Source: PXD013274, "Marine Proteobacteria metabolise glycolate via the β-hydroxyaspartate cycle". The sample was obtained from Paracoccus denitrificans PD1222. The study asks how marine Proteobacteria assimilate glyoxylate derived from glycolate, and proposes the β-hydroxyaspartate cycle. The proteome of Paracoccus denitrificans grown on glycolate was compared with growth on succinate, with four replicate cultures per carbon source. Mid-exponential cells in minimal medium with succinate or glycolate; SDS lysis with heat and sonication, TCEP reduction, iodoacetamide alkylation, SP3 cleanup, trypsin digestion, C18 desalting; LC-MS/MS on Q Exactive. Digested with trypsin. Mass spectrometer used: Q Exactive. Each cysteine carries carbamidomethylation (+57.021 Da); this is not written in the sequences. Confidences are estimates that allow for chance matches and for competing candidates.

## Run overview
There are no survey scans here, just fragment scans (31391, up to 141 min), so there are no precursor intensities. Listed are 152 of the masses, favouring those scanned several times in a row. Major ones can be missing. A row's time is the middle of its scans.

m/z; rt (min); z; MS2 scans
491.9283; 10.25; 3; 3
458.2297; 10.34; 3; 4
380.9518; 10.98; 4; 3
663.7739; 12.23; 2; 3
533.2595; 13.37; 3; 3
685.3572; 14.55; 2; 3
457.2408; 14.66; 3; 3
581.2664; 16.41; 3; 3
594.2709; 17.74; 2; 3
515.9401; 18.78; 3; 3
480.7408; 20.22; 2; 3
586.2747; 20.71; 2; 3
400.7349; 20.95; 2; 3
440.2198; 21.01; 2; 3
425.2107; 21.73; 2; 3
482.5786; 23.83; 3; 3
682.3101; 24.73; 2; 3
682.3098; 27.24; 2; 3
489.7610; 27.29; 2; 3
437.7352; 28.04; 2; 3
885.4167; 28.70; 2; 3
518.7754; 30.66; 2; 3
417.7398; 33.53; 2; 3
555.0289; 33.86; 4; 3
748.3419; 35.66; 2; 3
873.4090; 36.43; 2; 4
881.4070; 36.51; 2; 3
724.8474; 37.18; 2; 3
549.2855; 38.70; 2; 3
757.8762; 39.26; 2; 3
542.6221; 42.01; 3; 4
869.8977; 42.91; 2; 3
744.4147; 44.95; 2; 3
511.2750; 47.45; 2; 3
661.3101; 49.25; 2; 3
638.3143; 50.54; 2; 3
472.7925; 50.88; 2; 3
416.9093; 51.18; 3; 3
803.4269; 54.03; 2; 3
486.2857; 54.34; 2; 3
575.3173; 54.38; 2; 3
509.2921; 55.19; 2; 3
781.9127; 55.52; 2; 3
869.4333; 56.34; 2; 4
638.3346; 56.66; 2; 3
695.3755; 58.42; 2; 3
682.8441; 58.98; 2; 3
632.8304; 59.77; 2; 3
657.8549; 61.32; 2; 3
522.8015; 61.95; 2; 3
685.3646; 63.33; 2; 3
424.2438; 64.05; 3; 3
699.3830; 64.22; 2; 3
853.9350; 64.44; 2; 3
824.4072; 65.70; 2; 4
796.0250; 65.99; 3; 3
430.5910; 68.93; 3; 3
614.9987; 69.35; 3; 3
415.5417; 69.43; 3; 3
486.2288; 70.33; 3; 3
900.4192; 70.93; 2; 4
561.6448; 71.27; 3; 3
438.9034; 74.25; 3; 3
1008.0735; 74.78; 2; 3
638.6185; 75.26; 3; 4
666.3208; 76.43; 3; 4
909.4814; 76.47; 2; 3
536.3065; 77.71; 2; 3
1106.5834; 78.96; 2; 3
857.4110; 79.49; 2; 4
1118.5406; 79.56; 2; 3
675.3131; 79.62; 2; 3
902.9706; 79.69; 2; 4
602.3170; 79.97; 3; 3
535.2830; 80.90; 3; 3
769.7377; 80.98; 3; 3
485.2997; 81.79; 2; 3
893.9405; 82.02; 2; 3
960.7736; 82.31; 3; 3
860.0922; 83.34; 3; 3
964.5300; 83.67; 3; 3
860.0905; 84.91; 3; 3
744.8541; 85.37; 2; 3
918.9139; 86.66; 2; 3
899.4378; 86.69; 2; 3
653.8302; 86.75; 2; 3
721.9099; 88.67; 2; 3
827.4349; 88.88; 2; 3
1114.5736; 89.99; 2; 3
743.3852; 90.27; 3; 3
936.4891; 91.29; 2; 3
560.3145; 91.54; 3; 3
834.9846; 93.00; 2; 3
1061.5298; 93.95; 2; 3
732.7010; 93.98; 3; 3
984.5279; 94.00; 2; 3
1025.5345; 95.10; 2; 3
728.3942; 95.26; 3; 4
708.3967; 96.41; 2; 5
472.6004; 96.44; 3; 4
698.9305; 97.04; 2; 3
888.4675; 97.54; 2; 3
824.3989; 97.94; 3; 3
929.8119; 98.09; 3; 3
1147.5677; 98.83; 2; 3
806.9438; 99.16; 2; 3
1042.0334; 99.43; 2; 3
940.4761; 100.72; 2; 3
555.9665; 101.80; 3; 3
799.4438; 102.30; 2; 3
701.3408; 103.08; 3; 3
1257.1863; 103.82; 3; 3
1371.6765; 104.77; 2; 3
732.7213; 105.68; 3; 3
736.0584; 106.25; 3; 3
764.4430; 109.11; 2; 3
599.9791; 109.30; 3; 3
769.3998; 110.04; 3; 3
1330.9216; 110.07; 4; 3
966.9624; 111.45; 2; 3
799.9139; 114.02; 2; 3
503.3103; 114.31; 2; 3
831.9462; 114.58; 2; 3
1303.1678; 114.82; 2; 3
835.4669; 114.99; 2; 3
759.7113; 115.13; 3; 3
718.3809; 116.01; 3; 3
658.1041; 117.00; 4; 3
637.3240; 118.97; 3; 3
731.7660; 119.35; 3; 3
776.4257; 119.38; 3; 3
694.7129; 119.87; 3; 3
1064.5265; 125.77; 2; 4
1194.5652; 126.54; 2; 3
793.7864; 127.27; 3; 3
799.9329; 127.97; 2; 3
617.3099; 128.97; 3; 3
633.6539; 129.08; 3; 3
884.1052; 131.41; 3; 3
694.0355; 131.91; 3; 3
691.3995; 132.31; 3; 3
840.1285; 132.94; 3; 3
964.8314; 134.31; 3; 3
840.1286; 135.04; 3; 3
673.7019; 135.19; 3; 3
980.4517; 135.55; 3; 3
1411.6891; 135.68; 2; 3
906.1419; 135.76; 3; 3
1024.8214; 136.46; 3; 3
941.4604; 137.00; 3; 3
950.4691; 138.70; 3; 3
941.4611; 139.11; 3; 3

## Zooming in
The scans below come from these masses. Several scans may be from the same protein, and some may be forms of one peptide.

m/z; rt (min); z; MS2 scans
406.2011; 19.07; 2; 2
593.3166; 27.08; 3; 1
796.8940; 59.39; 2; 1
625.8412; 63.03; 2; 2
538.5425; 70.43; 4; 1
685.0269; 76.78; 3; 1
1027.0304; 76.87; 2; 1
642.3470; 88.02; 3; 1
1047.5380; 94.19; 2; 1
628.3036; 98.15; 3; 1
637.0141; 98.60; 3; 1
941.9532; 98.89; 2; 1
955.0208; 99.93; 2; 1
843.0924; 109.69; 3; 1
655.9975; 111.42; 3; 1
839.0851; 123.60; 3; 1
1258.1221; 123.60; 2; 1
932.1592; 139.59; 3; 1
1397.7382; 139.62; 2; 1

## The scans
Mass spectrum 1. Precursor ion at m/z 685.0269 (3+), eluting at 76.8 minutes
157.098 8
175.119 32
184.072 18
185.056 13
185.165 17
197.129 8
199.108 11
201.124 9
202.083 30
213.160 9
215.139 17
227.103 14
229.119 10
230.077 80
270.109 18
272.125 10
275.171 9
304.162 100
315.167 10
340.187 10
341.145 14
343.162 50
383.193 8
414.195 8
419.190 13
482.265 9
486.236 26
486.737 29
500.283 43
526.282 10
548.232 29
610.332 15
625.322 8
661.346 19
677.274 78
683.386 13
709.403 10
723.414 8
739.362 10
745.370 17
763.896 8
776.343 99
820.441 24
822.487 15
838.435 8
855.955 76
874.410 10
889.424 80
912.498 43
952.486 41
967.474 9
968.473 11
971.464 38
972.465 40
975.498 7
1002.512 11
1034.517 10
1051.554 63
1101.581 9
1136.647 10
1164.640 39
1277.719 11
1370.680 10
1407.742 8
Call: NDIALRPGDVILVEEDER 99%
Fragment ions:
304.162 → y2
776.343 → y6
230.077 → b2
889.424 → y7
677.274 → y5
855.955 → y15(2+)
1051.554 → b10
343.162 → b3
912.498 → y16(2+)
952.486 → b9
1164.640 → b11
175.119 → y1
202.083 → a2
548.232 → y4
820.441 → y14(2+)
270.109 → internal-PGD
185.165 → internal-VI-CO
419.190 → y3
683.386 → b6
1277.719 → b12
1002.512 → y8
229.119 → internal-DI
315.167 → a3
526.282 → b10(2+)
1370.680 → y12
1136.647 → a11
213.160 → internal-VI
201.124 → internal-DI-CO
1101.581 → y9
482.265 → internal-PGDVI
763.896 → y13(2+)
414.195 → b4
Further peaks fit a co-eluting peptide: VGDAPLEGVELPENMPQGAK, charge 3, m/z 684.34; its peaks: b2 157.098, b3 272.125, y3 275.171, y5 500.283, b8 739.362, y7 745.370, b9 838.435, y8 874.410, b10 967.474, y9 971.464

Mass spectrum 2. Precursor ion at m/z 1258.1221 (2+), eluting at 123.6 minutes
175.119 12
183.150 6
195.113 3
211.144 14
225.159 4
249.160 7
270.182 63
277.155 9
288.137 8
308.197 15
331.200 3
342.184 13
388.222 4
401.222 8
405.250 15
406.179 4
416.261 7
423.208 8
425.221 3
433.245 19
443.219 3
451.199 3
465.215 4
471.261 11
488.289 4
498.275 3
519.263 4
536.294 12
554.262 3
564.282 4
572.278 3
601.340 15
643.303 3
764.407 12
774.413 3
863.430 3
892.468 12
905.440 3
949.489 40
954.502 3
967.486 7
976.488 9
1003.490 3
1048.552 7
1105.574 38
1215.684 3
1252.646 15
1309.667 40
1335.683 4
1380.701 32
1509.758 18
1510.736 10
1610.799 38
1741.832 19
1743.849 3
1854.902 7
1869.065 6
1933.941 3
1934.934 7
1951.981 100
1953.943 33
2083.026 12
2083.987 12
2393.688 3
Call: GVLYMPLMTEAGFGVGGAYGQGALR 99%
Fragment ions:
1951.981 → y20
270.182 → b3
949.489 → y10
1309.667 → y14
1610.799 → y17
1105.574 → y12
1953.943 → b20-H2O
1380.701 → y15
433.245 → b4
1741.832 → y18
1509.758 → y16
601.340 → y6
405.250 → a4
1252.646 → y13
211.144 → internal-PL
342.184 → internal-MPL
536.294 → a5
764.407 → y7
2083.026 → y21
175.119 → y1
892.468 → y9
277.155 → internal-LY
976.488 → y20(2+)
416.261 → y4
249.160 → internal-LY-CO
1934.934 → y20-NH3
967.486 → y20-H2O(2+)
1048.552 → y11
1854.902 → y19
183.150 → internal-PL-CO
564.282 → b5
1933.941 → y20-H2O
572.278 → internal-PLMTE
774.413 → b7

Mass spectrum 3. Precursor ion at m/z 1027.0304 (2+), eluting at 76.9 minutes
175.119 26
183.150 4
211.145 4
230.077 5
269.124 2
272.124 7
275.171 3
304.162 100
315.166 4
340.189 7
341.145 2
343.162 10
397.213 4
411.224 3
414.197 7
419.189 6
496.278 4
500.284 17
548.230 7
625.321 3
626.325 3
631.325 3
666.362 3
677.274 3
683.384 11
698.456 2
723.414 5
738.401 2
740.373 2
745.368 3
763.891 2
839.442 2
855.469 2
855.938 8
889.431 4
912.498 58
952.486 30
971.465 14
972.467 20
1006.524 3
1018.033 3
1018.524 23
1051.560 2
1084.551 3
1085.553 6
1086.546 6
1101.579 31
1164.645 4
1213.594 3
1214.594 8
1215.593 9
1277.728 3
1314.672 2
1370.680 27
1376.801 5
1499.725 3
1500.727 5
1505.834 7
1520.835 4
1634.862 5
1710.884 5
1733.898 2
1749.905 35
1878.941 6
The same neutral mass as scan 1, at another charge and at about the same time. Shared peaks include that scan's y3, y4, y5, y7, y9, y12, y13(2+) and y16(2+).
Call: NDIALRPGDVILVEEDER 99%
Fragment ions:
304.162 → y2
912.498 → y16(2+)
1749.905 → b16
1101.579 → y9
952.486 → b9
1370.680 → y12
175.119 → y1
1018.524 → precursor-NH3(2+)
683.384 → b6
343.162 → b3
1505.834 → b14
272.124 → internal-GDV
548.230 → y4
414.197 → b4
419.189 → y3
1878.941 → b17
230.077 → b2
1634.862 → b15
1376.801 → b13
1164.645 → b11
315.166 → a3
889.431 → y7
677.274 → y5
1277.728 → b12
1018.033 → precursor-H2O(2+)
1084.551 → y9-NH3
666.362 → b6-NH3
763.891 → y13(2+)
1051.560 → b10

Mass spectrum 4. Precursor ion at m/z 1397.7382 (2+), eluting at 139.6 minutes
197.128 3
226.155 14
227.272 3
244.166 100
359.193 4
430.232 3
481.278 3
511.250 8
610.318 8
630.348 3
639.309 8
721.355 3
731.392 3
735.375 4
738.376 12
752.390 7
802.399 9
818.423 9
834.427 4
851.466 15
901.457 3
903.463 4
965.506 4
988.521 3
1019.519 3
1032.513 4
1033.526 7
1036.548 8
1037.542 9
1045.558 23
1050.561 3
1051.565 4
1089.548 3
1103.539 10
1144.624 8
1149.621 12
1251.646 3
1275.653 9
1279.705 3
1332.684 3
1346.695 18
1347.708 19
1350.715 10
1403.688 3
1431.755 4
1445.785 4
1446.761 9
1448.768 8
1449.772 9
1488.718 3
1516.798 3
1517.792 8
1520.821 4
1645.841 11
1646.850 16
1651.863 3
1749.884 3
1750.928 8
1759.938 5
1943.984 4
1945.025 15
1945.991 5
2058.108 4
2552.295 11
Call: VPLGNEQINAIEAVAMVGGLSTSLADPK 99%
Fragment ions:
244.166 → y2
1045.558 → y11
1347.708 → y14 isotope
1346.695 → y14
1646.850 → y17 isotope
851.466 → b8
226.155 → y2-H2O
1149.621 → b11
738.376 → b7
1645.841 → y17
818.423 → y8
1275.653 → y13
1449.772 → b14 isotope
1448.768 → b14
610.318 → b6
639.309 → internal-PLGNEQ
511.250 → internal-PLGNE
1144.624 → y12
1036.548 → b10
1943.984 → y20
1431.755 → b14-NH3
359.193 → y3
834.427 → b8-NH3
1445.785 → y15
965.506 → b9
1516.798 → y16
430.232 → y4
721.355 → b7-NH3
988.521 → y10
197.128 → b2
1019.519 → b10-NH3
481.278 → b5
1332.684 → b13-NH3
630.348 → y6
731.392 → y7

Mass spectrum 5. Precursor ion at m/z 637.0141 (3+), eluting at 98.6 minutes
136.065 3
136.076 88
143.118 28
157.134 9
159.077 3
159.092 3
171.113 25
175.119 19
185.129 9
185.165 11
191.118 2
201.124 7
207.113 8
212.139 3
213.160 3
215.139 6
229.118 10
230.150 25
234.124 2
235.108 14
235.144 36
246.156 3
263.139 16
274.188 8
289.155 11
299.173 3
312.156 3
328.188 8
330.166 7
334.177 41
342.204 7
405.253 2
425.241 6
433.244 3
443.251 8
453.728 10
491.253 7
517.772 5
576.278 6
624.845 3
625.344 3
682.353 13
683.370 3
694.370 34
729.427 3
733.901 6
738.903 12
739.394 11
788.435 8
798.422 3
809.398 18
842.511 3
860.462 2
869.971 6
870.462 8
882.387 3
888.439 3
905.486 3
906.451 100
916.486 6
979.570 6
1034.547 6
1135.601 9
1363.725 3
Call: VAYVLDLTKPDGMFLAR 99%
Fragment ions:
906.451 → y8
136.076 → imm Y
334.177 → b3
235.144 → internal-YV-CO
694.370 → y6
143.118 → a2
230.150 → internal-TK
171.113 → b2
175.119 → y1
809.398 → y7
263.139 → internal-YV
235.108 → internal-AY
682.353 → y12(2+)
738.903 → y13(2+)
185.165 → internal-VL-CO
229.118 → internal-LD
453.728 → y8(2+)
185.129 → internal-LA
157.134 → internal-LA-CO
1135.601 → y10
328.188 → internal-VLD
788.435 → y14(2+)
443.251 → internal-LDLT
207.113 → internal-AY-CO
201.124 → internal-LD-CO
491.253 → internal-YVLD
342.204 → internal-LDL
330.166 → internal-DLT
1034.547 → y9
215.139 → internal-LT
869.971 → y15(2+)
517.772 → y9(2+)
625.344 → y11(2+) isotope
1363.725 → y12
624.845 → y11(2+)
905.486 → y16(2+)
888.439 → y8-H2O
246.156 → y2
433.244 → b4
312.156 → internal-DLT-H2O
213.160 → internal-VL
212.139 → internal-TK-H2O
405.253 → a4

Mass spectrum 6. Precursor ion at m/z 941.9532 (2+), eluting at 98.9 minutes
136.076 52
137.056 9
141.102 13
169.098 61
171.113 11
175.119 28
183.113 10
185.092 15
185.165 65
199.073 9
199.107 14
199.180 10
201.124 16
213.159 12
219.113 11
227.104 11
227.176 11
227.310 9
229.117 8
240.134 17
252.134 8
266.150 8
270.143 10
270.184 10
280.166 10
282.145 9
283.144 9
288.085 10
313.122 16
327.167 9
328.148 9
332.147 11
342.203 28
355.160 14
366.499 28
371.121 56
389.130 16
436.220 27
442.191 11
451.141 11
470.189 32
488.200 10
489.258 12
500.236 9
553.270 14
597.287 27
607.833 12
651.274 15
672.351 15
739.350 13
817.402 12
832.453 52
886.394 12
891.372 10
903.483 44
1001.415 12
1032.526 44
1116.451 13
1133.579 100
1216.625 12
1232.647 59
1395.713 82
Call: DGDTVYVTEAPFVQWR 99%
Fragment ions:
1133.579 → y9
1395.713 → y11
169.098 → internal-AP
1232.647 → y10
371.121 → b4-H2O
832.453 → y6
136.076 → imm Y
903.483 → y7
1032.526 → y8
470.189 → b5-H2O
175.119 → y1
201.124 → internal-TV
389.130 → b4
651.274 → b6
141.102 → internal-AP-CO
489.258 → y3
488.200 → b5
288.085 → b3
183.113 → internal-TV-H2O

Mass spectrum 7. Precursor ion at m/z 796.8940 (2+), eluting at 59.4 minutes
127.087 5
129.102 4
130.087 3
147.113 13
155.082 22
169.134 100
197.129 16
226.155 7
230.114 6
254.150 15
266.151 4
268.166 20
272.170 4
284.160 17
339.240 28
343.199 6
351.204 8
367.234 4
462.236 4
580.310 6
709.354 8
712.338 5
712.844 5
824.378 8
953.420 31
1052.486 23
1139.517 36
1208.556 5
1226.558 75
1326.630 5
Call: LGPVSSVEDETQGFK 99%
Fragment ions:
169.134 → internal-PV-CO
1226.558 → y11
1139.517 → y10
953.420 → y8
339.240 → a4
1052.486 → y9
155.082 → internal-GP
268.166 → b3
284.160 → internal-PVS
197.129 → internal-PV
254.150 → internal-GPV
147.113 → y1
709.354 → y6
351.204 → y3
824.378 → y7
230.114 → internal-TQ
580.310 → y5
1208.556 → y11-H2O
127.087 → internal-GP-CO
266.151 → internal-PVS-H2O
367.234 → b4
462.236 → y4-NH3
129.102 → y1-H2O
130.087 → y1-NH3

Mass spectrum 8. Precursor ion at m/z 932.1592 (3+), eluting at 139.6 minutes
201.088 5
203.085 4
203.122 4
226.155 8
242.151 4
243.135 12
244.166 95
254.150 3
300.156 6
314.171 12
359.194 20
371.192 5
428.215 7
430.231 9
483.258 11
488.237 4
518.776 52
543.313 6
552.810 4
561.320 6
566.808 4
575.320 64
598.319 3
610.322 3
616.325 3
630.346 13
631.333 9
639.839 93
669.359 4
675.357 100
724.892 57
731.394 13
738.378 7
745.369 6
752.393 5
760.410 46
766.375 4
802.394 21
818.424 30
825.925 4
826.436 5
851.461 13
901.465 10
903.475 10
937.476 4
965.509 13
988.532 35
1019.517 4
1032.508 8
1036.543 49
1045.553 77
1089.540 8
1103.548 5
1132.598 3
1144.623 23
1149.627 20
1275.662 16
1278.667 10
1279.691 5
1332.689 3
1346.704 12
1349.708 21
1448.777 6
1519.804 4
The same neutral mass as scan 4, at another charge and at about the same time. Recurring here: scan 4's y6, y7, y8, y10, y11, y12, y13 and y14.
Call: VPLGNEQINAIEAVAMVGGLSTSLADPK 70% or PVLGNEQINAIEAVAMVGGLSTSLADPK 30%
These differ by one swap of neighbours.
Fragment ions (top candidate):
244.166 → y2
1045.553 → y11
1036.543 → b10
988.532 → y10
818.424 → y8
1144.623 → y12
1349.708 → b13
1149.627 → b11
359.194 → y3
1275.662 → y13
851.461 → b8
965.509 → b9
731.394 → y7
630.346 → y6
314.171 → internal-AIE
243.135 → internal-IE
1346.704 → y14
1278.667 → b12
430.231 → y4
226.155 → y2-H2O
738.378 → b7
428.215 → internal-NAIE
1448.777 → b14
543.313 → y5
300.156 → internal-EAV
201.088 → internal-EA
371.192 → internal-EQI
203.085 → internal-AM
242.151 → internal-QI
1019.517 → b10-NH3
1519.804 → b15
610.322 → b6
1132.598 → b11-NH3
1332.689 → b13-NH3

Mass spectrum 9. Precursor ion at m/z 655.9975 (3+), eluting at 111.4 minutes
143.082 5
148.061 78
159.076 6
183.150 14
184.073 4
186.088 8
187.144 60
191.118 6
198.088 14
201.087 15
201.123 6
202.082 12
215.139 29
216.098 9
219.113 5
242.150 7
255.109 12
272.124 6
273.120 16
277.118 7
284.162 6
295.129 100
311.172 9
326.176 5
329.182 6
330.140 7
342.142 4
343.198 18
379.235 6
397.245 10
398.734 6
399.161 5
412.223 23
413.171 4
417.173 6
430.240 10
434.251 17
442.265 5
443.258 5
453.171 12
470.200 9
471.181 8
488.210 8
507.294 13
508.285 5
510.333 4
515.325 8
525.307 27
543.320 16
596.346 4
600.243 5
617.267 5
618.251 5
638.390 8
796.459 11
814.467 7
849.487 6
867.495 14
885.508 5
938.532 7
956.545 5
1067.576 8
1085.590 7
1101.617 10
Call: TLQSILGTAAEVGSANSAFE 90%
Fragment ions:
295.129 → y2
148.061 → y1
187.144 → a2
215.139 → b2
525.307 → b5-H2O
412.223 → b4-H2O
343.198 → b3
273.120 → internal-SAN
543.320 → b5
201.087 → internal-AE
198.088 → internal-QS-H2O
867.495 → b9-H2O
255.109 → internal-SAN-H2O
202.082 → internal-NS
796.459 → b8-H2O
311.172 → internal-LQS-H2O
216.098 → internal-QS
638.390 → b6-H2O
1067.576 → b11-H2O
186.088 → internal-AN
277.118 → y2-H2O
242.150 → internal-LQ
1085.590 → b11
814.467 → b8
938.532 → b10-H2O
330.140 → internal-GSAN
272.124 → internal-AAE
329.182 → internal-LQS
191.118 → internal-AF-CO
159.076 → internal-GT
201.123 → internal-SI
219.113 → internal-AF
885.508 → b9
956.545 → b10
143.082 → internal-AA
326.176 → b3-NH3
442.265 → internal-LQSI
184.073 → internal-NS-H2O

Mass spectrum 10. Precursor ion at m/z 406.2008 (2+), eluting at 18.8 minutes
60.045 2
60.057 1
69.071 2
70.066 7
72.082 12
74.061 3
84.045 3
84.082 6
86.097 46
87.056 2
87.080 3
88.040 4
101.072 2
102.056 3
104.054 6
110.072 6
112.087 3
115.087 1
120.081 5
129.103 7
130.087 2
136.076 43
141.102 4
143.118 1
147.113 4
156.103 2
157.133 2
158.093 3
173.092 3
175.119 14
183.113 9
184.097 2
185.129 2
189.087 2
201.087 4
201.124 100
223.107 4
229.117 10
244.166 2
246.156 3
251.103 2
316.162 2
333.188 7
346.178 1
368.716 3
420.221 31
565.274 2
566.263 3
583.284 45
Call: DLYSSAR 99%
Fragment ions:
201.124 → a2
86.097 → imm L/I
583.284 → y5
136.076 → imm Y
420.221 → y4
175.119 → y1
229.117 → b2
333.188 → y3
223.107 → internal-YS-CO
88.040 → a1
158.093 → y1-NH3
246.156 → y2
112.087 → imm R-NH3
251.103 → internal-YS
565.274 → y5-H2O
316.162 → y3-NH3
60.045 → imm S

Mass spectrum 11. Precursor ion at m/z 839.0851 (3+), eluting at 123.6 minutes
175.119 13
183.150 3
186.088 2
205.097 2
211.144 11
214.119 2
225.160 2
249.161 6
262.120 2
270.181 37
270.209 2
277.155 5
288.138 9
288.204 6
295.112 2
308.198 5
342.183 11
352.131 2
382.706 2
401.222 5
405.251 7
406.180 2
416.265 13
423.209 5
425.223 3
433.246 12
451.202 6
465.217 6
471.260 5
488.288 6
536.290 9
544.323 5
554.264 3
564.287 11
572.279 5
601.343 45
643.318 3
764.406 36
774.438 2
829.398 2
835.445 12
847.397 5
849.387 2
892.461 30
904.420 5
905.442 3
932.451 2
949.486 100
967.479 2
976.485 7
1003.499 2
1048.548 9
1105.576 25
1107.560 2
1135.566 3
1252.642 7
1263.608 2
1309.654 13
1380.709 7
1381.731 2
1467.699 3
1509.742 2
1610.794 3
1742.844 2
Same neutral mass as scan 2, at another charge and at about the same time. The peaks in common include that scan's y11, y12, y13, y14, y15, y16, y17 and y20(2+).
Call: GVLYMPLMTEAGFGVGGAYGQGALR 99%
Fragment ions:
949.486 → y10
601.343 → y6
270.181 → b3
764.406 → y7
892.461 → y9
1105.576 → y12
1309.654 → y14
416.265 → y4
175.119 → y1
433.246 → b4
835.445 → y8
342.183 → internal-MPL
564.287 → b5
211.144 → internal-PL
1048.548 → y11
536.290 → a5
1380.709 → y15
405.251 → a4
976.485 → y20(2+)
1252.642 → y13
288.204 → y2
249.161 → internal-LY-CO
277.155 → internal-LY
544.323 → y5
572.279 → internal-PLMTE
1467.699 → b14
183.150 → internal-PL-CO
1610.794 → y17
643.318 → b6-H2O
1135.566 → b10
932.451 → y10-NH3
214.119 → internal-GVG
1509.742 → y16
205.097 → internal-GF
1263.608 → b12
1107.560 → a10
967.479 → y20-H2O(2+)
186.088 → internal-GQ
262.120 → internal-GFG
295.112 → internal-YM
382.706 → y7(2+)

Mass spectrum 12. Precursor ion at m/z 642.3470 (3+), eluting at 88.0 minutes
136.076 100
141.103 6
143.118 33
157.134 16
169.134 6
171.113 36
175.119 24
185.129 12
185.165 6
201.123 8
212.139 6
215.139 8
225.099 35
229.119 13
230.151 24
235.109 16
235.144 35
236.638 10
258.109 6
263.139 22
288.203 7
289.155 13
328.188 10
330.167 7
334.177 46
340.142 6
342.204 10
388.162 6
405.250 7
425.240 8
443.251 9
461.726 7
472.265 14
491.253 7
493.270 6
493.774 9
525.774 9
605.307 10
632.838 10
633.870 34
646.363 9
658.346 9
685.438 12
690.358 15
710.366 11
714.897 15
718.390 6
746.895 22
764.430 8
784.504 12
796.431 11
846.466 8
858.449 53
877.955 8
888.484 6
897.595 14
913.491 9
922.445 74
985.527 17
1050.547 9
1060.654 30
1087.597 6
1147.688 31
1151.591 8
Against scan 5, the neutral mass is about 16.00 Da heavier. Recurring here: scan 5's b2, b3 and y1. Shifted by that mass, divided by the ion's charge: scan 5's y6 to 710.366, y8 to 922.445, y8(2+) to 461.726, y9 to 1050.547, y9(2+) to 525.774.
Call: VAYVLDLTKPDGM(ox)FLAR 99%
Fragment ions:
136.076 → imm Y
922.445 → y8
858.449 → y8-CH4SO
334.177 → b3
171.113 → b2
235.144 → internal-YV-CO
143.118 → a2
230.151 → internal-TK
175.119 → y1
746.895 → y13(2+)
263.139 → internal-YV
157.134 → internal-LA-CO
235.109 → internal-AY
690.358 → y12(2+)
714.897 → y13-CH4SO(2+)
229.119 → internal-LD
185.129 → internal-LA
796.431 → y14(2+)
710.366 → y6
328.188 → internal-VLD
342.204 → internal-LDL
632.838 → y11(2+)
646.363 → y6-CH4SO
443.251 → internal-LDLT
525.774 → y9(2+)
1050.547 → y9
493.774 → y9-CH4SO(2+)
764.430 → y14-CH4SO(2+)
1151.591 → y10
877.955 → y15(2+)
201.123 → internal-LD-CO
215.139 → internal-LT
461.726 → y8(2+)
491.253 → internal-YVLD
330.167 → internal-DLT
212.139 → internal-TK-H2O
1087.597 → y10-CH4SO
Further peaks fit a co-eluting peptide: HSYLVNLLGIR, charge 2, m/z 642.88; its peaks: b2 225.099, y2 288.203, b3 388.162, y6 685.438, y7 784.504, y8 897.595, y9 1060.654, y10 1147.688

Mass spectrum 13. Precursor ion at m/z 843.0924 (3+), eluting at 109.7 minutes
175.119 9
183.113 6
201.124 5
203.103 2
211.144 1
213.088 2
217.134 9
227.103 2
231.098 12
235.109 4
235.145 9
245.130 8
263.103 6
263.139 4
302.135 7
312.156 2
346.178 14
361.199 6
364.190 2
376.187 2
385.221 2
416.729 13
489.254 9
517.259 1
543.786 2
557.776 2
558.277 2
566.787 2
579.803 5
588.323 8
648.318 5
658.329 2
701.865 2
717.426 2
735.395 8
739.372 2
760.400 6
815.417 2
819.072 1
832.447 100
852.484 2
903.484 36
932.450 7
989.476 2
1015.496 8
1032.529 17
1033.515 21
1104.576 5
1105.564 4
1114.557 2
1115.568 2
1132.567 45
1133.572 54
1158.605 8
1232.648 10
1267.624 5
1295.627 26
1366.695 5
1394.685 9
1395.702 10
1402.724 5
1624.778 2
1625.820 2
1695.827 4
Against scan 6, the neutral mass is about 644.36 Da heavier. The peaks in common include scan 6's y1, y3, y6, y7, y8, y9, y10 and y11. Shifted by that mass: scan 6's b3 to 932.450 (b8 here), b5 to 1132.567 (b10 here), b6 to 1295.627 (b11 here).
Call: DFIIRDGDTVYVTEAPFVQWR 99%
Fragment ions:
832.447 → y6
1133.572 → y9
1132.567 → b10
903.484 → y7
1295.627 → b11
1032.529 → y8
346.178 → internal-TVY-H2O
416.729 → y6(2+)
231.098 → internal-TE
1395.702 → y11
1232.648 → y10
235.145 → internal-VY-CO
489.254 → y3
175.119 → y1
1394.685 → b12
588.323 → y4
735.395 → y5
245.130 → y3(2+)
1015.496 → b9-H2O
302.135 → internal-TEA
932.450 → b8
263.103 → b2
361.199 → y2
760.400 → b6
183.113 → internal-TV-H2O
1104.576 → a10
201.124 → internal-TV
648.318 → b11(2+)
1366.695 → a12
235.109 → a2
263.139 → internal-VY
1695.827 → b15
376.187 → b3
566.787 → b10(2+)
203.103 → internal-TE-CO
1115.568 → y9-H2O
213.088 → internal-TE-H2O
815.417 → y6-NH3
739.372 → b13-H2O(2+)
1624.778 → b14
364.190 → internal-TVY
558.277 → b10-NH3(2+)
557.776 → b10-H2O(2+)
385.221 → internal-IRD
1114.557 → b10-H2O
517.259 → b9(2+)

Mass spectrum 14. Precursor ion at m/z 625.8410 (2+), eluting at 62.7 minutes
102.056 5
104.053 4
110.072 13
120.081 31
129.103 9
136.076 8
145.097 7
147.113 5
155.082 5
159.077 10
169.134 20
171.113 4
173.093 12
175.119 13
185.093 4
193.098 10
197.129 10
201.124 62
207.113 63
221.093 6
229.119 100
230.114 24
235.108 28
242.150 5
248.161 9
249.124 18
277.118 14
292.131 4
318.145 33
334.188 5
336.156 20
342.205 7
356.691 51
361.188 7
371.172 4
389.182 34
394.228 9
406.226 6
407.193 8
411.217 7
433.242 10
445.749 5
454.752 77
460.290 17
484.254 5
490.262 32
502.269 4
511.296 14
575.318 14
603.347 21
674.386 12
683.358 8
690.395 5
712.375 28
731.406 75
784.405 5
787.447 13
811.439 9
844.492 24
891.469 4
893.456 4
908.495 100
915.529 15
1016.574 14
Call: SFTALGALGGQTK 90% or SFTALGAIGGQTK 10%
These differ only by I and L, which have the same mass.
Fragment ions (top candidate):
731.406 → y8
207.113 → a2
389.182 → b4-H2O
318.145 → b3-H2O
490.262 → y5
120.081 → imm F
235.108 → b2
844.492 → y9
603.347 → y6
336.156 → b3
915.529 → y10
1016.574 → y11
674.386 → y7
433.242 → y4
129.103 → y1-H2O
248.161 → y2
407.193 → b4
242.150 → internal-ALG
147.113 → y1
502.269 → b5-H2O

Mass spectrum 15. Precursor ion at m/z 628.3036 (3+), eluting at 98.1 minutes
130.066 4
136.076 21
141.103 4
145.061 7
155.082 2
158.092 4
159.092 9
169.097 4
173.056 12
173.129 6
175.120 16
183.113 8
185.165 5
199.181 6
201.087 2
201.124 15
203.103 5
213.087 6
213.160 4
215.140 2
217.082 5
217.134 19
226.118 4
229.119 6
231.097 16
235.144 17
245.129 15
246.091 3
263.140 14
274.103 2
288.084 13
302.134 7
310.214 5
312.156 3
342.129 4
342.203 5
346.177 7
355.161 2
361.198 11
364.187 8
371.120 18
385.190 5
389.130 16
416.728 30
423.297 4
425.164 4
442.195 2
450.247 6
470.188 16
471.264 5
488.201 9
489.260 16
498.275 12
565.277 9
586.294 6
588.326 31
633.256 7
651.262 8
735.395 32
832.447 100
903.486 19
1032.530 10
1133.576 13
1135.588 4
The same neutral mass as scan 6, in a different charge state. The peaks in common include scan 6's b5, b6, y1, y3, y6, y7, y8 and y9.
Call: DGDTVYVTEAPFVQWR 99%
Fragment ions:
832.447 → y6
735.395 → y5
588.326 → y4
416.728 → y6(2+)
136.076 → imm Y
903.486 → y7
371.120 → b4-H2O
235.144 → internal-VY-CO
175.120 → y1
470.188 → b5-H2O
231.097 → internal-TE
489.260 → y3
389.130 → b4
245.129 → y3(2+)
201.124 → internal-TV
263.140 → internal-VY
1133.576 → y9
288.084 → b3
173.056 → b2
361.198 → y2
1032.530 → y8
159.092 → imm W
488.201 → b5
183.113 → internal-TV-H2O
651.262 → b6
364.187 → internal-TVY
633.256 → b6-H2O
302.134 → internal-TEA
145.061 → a2
346.177 → internal-TVY-H2O
173.129 → internal-TV-CO
213.087 → internal-TE-H2O
203.103 → internal-TE-CO
217.082 → internal-DT
158.092 → y1-NH3
141.103 → internal-AP-CO
169.097 → internal-AP
274.103 → internal-GDT
201.087 → internal-EA

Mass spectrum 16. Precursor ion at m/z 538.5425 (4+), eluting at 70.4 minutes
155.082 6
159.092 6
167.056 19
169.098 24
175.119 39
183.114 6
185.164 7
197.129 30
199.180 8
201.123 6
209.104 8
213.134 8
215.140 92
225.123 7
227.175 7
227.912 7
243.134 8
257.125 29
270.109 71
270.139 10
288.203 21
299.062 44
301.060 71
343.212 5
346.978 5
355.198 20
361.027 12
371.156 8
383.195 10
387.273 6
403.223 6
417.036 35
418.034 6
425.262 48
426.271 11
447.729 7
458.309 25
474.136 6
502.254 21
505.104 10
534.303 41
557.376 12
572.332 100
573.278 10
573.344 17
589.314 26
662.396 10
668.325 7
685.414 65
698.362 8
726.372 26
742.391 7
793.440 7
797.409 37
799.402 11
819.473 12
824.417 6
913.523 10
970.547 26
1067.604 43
Call: ELAGVHHAPATPGDILFHIR 90%
Fragment ions:
572.332 → y4
215.140 → a2
270.109 → internal-PGD
685.414 → y5
425.262 → y3
1067.604 → y9
534.303 → y9(2+)
175.119 → y1
797.409 → b8-H2O
726.372 → b7-H2O
970.547 → y8
589.314 → b6-H2O
169.098 → internal-AP
288.203 → y2
913.523 → y7
383.195 → internal-PGDI
199.180 → internal-IL-CO
213.134 → y3(2+)
209.104 → internal-HA
371.156 → internal-TPGD
243.134 → b2
668.325 → b14-H2O(2+)
225.123 → b2-H2O
447.729 → b9-H2O(2+)
227.175 → internal-IL
155.082 → internal-PG
343.212 → y5(2+)

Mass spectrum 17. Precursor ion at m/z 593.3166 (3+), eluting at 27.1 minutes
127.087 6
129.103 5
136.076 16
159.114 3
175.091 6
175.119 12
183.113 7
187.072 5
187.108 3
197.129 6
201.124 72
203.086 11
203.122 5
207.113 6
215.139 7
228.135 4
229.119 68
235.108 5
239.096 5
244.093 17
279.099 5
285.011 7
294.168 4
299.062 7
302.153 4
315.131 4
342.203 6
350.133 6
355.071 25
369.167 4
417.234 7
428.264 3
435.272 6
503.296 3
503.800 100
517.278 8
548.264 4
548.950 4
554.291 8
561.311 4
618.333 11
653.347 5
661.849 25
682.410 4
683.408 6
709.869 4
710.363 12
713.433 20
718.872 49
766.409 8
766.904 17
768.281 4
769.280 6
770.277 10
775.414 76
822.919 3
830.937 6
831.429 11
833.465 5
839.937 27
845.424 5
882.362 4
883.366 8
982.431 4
Call: VELNSNDHRPLTVAGR 90%
Fragment ions:
503.800 → y9(2+)
775.414 → y14(2+)
201.124 → a2
229.119 → b2
718.872 → y13(2+)
839.937 → y15(2+)
661.849 → y12(2+)
713.433 → y7
766.904 → y14-NH3(2+)
710.363 → y13-NH3(2+)
175.119 → y1
618.333 → y11(2+)
831.429 → y15-NH3(2+)
766.409 → y14-H2O(2+)
517.278 → y14(3+)
215.139 → internal-LT
830.937 → y15-H2O(2+)
435.272 → y8(2+)
342.203 → b3
197.129 → internal-LT-H2O
709.869 → y13-H2O(2+)
228.135 → internal-LN
561.311 → y10(2+)
294.168 → internal-HR
503.296 → y5

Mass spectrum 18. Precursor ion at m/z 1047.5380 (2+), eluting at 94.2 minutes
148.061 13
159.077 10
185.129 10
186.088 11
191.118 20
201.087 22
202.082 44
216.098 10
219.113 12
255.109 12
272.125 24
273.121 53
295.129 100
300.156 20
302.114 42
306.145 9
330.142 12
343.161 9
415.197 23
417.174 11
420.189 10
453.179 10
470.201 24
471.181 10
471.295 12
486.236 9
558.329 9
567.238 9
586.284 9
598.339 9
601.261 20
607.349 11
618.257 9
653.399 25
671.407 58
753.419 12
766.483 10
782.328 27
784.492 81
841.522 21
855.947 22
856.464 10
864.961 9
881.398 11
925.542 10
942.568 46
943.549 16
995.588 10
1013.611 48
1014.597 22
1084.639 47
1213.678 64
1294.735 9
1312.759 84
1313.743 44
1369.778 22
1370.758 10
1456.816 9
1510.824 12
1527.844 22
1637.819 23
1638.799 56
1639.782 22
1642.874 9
Compared with scan 9, this peptide measures about 128.09 Da heavier. Shared peaks include scan 9's y1 and y2. Moved by the same mass: that scan's b3 to 471.295 (b4 here), b5 to 671.407 (b6 here), b8 to 942.568 (b9 here), b9 to 1013.611 (b10 here), b10 to 1084.639 (b11 here).
Call: KTLQSILGTAAEVGSANSAFE 99%
Fragment ions:
295.129 → y2
1312.759 → b13
784.492 → b7
1213.678 → b12
671.407 → b6
273.121 → internal-SAN
1013.611 → b10
1084.639 → b11
942.568 → b9
202.082 → internal-NS
782.328 → y8
653.399 → b6-H2O
272.125 → internal-AAE
201.087 → internal-AE
1527.844 → b16
1369.778 → b14
855.947 → b18-H2O(2+)
841.522 → b8
300.156 → internal-AEV
191.118 → internal-AF-CO
148.061 → y1
330.142 → internal-GSAN
219.113 → internal-AF
255.109 → internal-SAN-H2O
471.295 → b4
1510.824 → b16-NH3
881.398 → y9
607.349 → b12(2+)
186.088 → internal-AN
420.189 → internal-NSAF
925.542 → b9-NH3
995.588 → b10-H2O
159.077 → internal-GT
766.483 → b7-H2O
216.098 → internal-QS
1294.735 → b13-H2O
558.329 → b5
1456.816 → b15
598.339 → b12-H2O(2+)
864.961 → b18(2+)
567.238 → y5
306.145 → internal-SAF

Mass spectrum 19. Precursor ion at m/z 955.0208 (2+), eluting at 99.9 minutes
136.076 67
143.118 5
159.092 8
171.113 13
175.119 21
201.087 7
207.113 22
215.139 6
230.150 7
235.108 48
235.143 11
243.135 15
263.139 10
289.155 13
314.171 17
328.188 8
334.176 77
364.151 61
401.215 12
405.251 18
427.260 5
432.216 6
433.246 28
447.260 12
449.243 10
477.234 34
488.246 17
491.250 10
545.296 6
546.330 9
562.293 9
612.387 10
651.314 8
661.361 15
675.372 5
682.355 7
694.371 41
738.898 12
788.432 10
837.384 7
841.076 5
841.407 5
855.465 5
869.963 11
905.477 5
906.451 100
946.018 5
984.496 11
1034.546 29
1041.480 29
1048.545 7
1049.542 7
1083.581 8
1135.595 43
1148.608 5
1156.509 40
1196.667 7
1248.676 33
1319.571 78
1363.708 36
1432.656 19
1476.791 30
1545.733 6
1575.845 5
Same neutral mass as scan 5, at another charge. Shared peaks include that scan's y9, y10, y12, y12(2+), y13(2+), y14(2+), y15(2+) and y16(2+).
Call: VAYVLDLTKPDGMFLAR 99%
Fragment ions:
906.451 → y8
334.176 → b3
136.076 → imm Y
235.108 → internal-AY
1135.595 → y10
694.371 → y6
1363.708 → y12
1248.676 → y11
1476.791 → y13
1034.546 → y9
433.246 → b4
207.113 → internal-AY-CO
175.119 → y1
405.251 → a4
661.361 → b6
171.113 → b2
447.260 → internal-AYVL
738.898 → y13(2+)
235.143 → internal-YV-CO
869.963 → y15(2+)
263.139 → internal-YV
788.432 → y14(2+)
491.250 → internal-YVLD
546.330 → b5
328.188 → internal-VLD
230.150 → internal-TK
682.355 → y12(2+)
215.139 → internal-LT
946.018 → precursor-H2O(2+)
905.477 → y16(2+)
1575.845 → y14
143.118 → a2

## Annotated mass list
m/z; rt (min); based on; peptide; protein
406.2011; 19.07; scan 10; DLYSSAR; Polysaccharide export protein (A1B2B5)
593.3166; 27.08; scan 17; VELNSNDHRPLTVAGR; -
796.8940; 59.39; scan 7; LGPVSSVEDETQGFK; Dyp-type peroxidase family (A1B986)
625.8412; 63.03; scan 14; SFTALGALGGQTK; Polysaccharide export protein (A1B2B5)
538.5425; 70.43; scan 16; ELAGVHHAPATPGDILFHIR; Dyp-type peroxidase family (A1B986)
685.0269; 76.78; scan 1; NDIALRPGDVILVEEDER; Polysaccharide export protein (A1B2B5)
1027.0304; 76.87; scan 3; NDIALRPGDVILVEEDER; Polysaccharide export protein (A1B2B5)
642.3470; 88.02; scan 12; VAYVLDLTKPDGM(ox)FLAR; Polysaccharide export protein (A1B2B5)
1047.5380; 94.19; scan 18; KTLQSILGTAAEVGSANSAFE; Polysaccharide export protein (A1B2B5)
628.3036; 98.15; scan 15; DGDTVYVTEAPFVQWR; Polysaccharide export protein (A1B2B5)
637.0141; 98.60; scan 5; VAYVLDLTKPDGMFLAR; Polysaccharide export protein (A1B2B5)
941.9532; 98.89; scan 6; DGDTVYVTEAPFVQWR; Polysaccharide export protein (A1B2B5)
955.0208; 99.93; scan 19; VAYVLDLTKPDGMFLAR; Polysaccharide export protein (A1B2B5)
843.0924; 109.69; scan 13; DFIIRDGDTVYVTEAPFVQWR; Polysaccharide export protein (A1B2B5)
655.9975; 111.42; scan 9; TLQSILGTAAEVGSANSAFE; Polysaccharide export protein (A1B2B5)
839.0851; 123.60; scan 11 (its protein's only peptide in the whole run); GVLYMPLMTEAGFGVGGAYGQGALR; Ysc84 actin-binding domain-containing protein (A1B8N0) (rests on one peptide)
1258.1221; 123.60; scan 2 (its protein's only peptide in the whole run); GVLYMPLMTEAGFGVGGAYGQGALR; Ysc84 actin-binding domain-containing protein (A1B8N0) (rests on one peptide)
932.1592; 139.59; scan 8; VPLGNEQINAIEAVAMVGGLSTSLADPK (uncertain); Polysaccharide export protein (A1B2B5), if the peptide is right
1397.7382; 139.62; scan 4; VPLGNEQINAIEAVAMVGGLSTSLADPK; Polysaccharide export protein (A1B2B5)

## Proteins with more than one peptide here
- Scans 1, 3, 4, 5, 6, 9, 10, 12, 13, 14, 15, 18 and 19: 9 peptides of Polysaccharide export protein (Pden_1559, A1B2B5). These scans cover residues 241-306 and 334-392 of its 392 residues. Scan 8 may belong here too.
- Scans 7 and 16: 2 peptides of Dyp-type peroxidase family (Pden_4014, A1B986). These scans cover residues 85-104 and 122-136 of its 340 residues.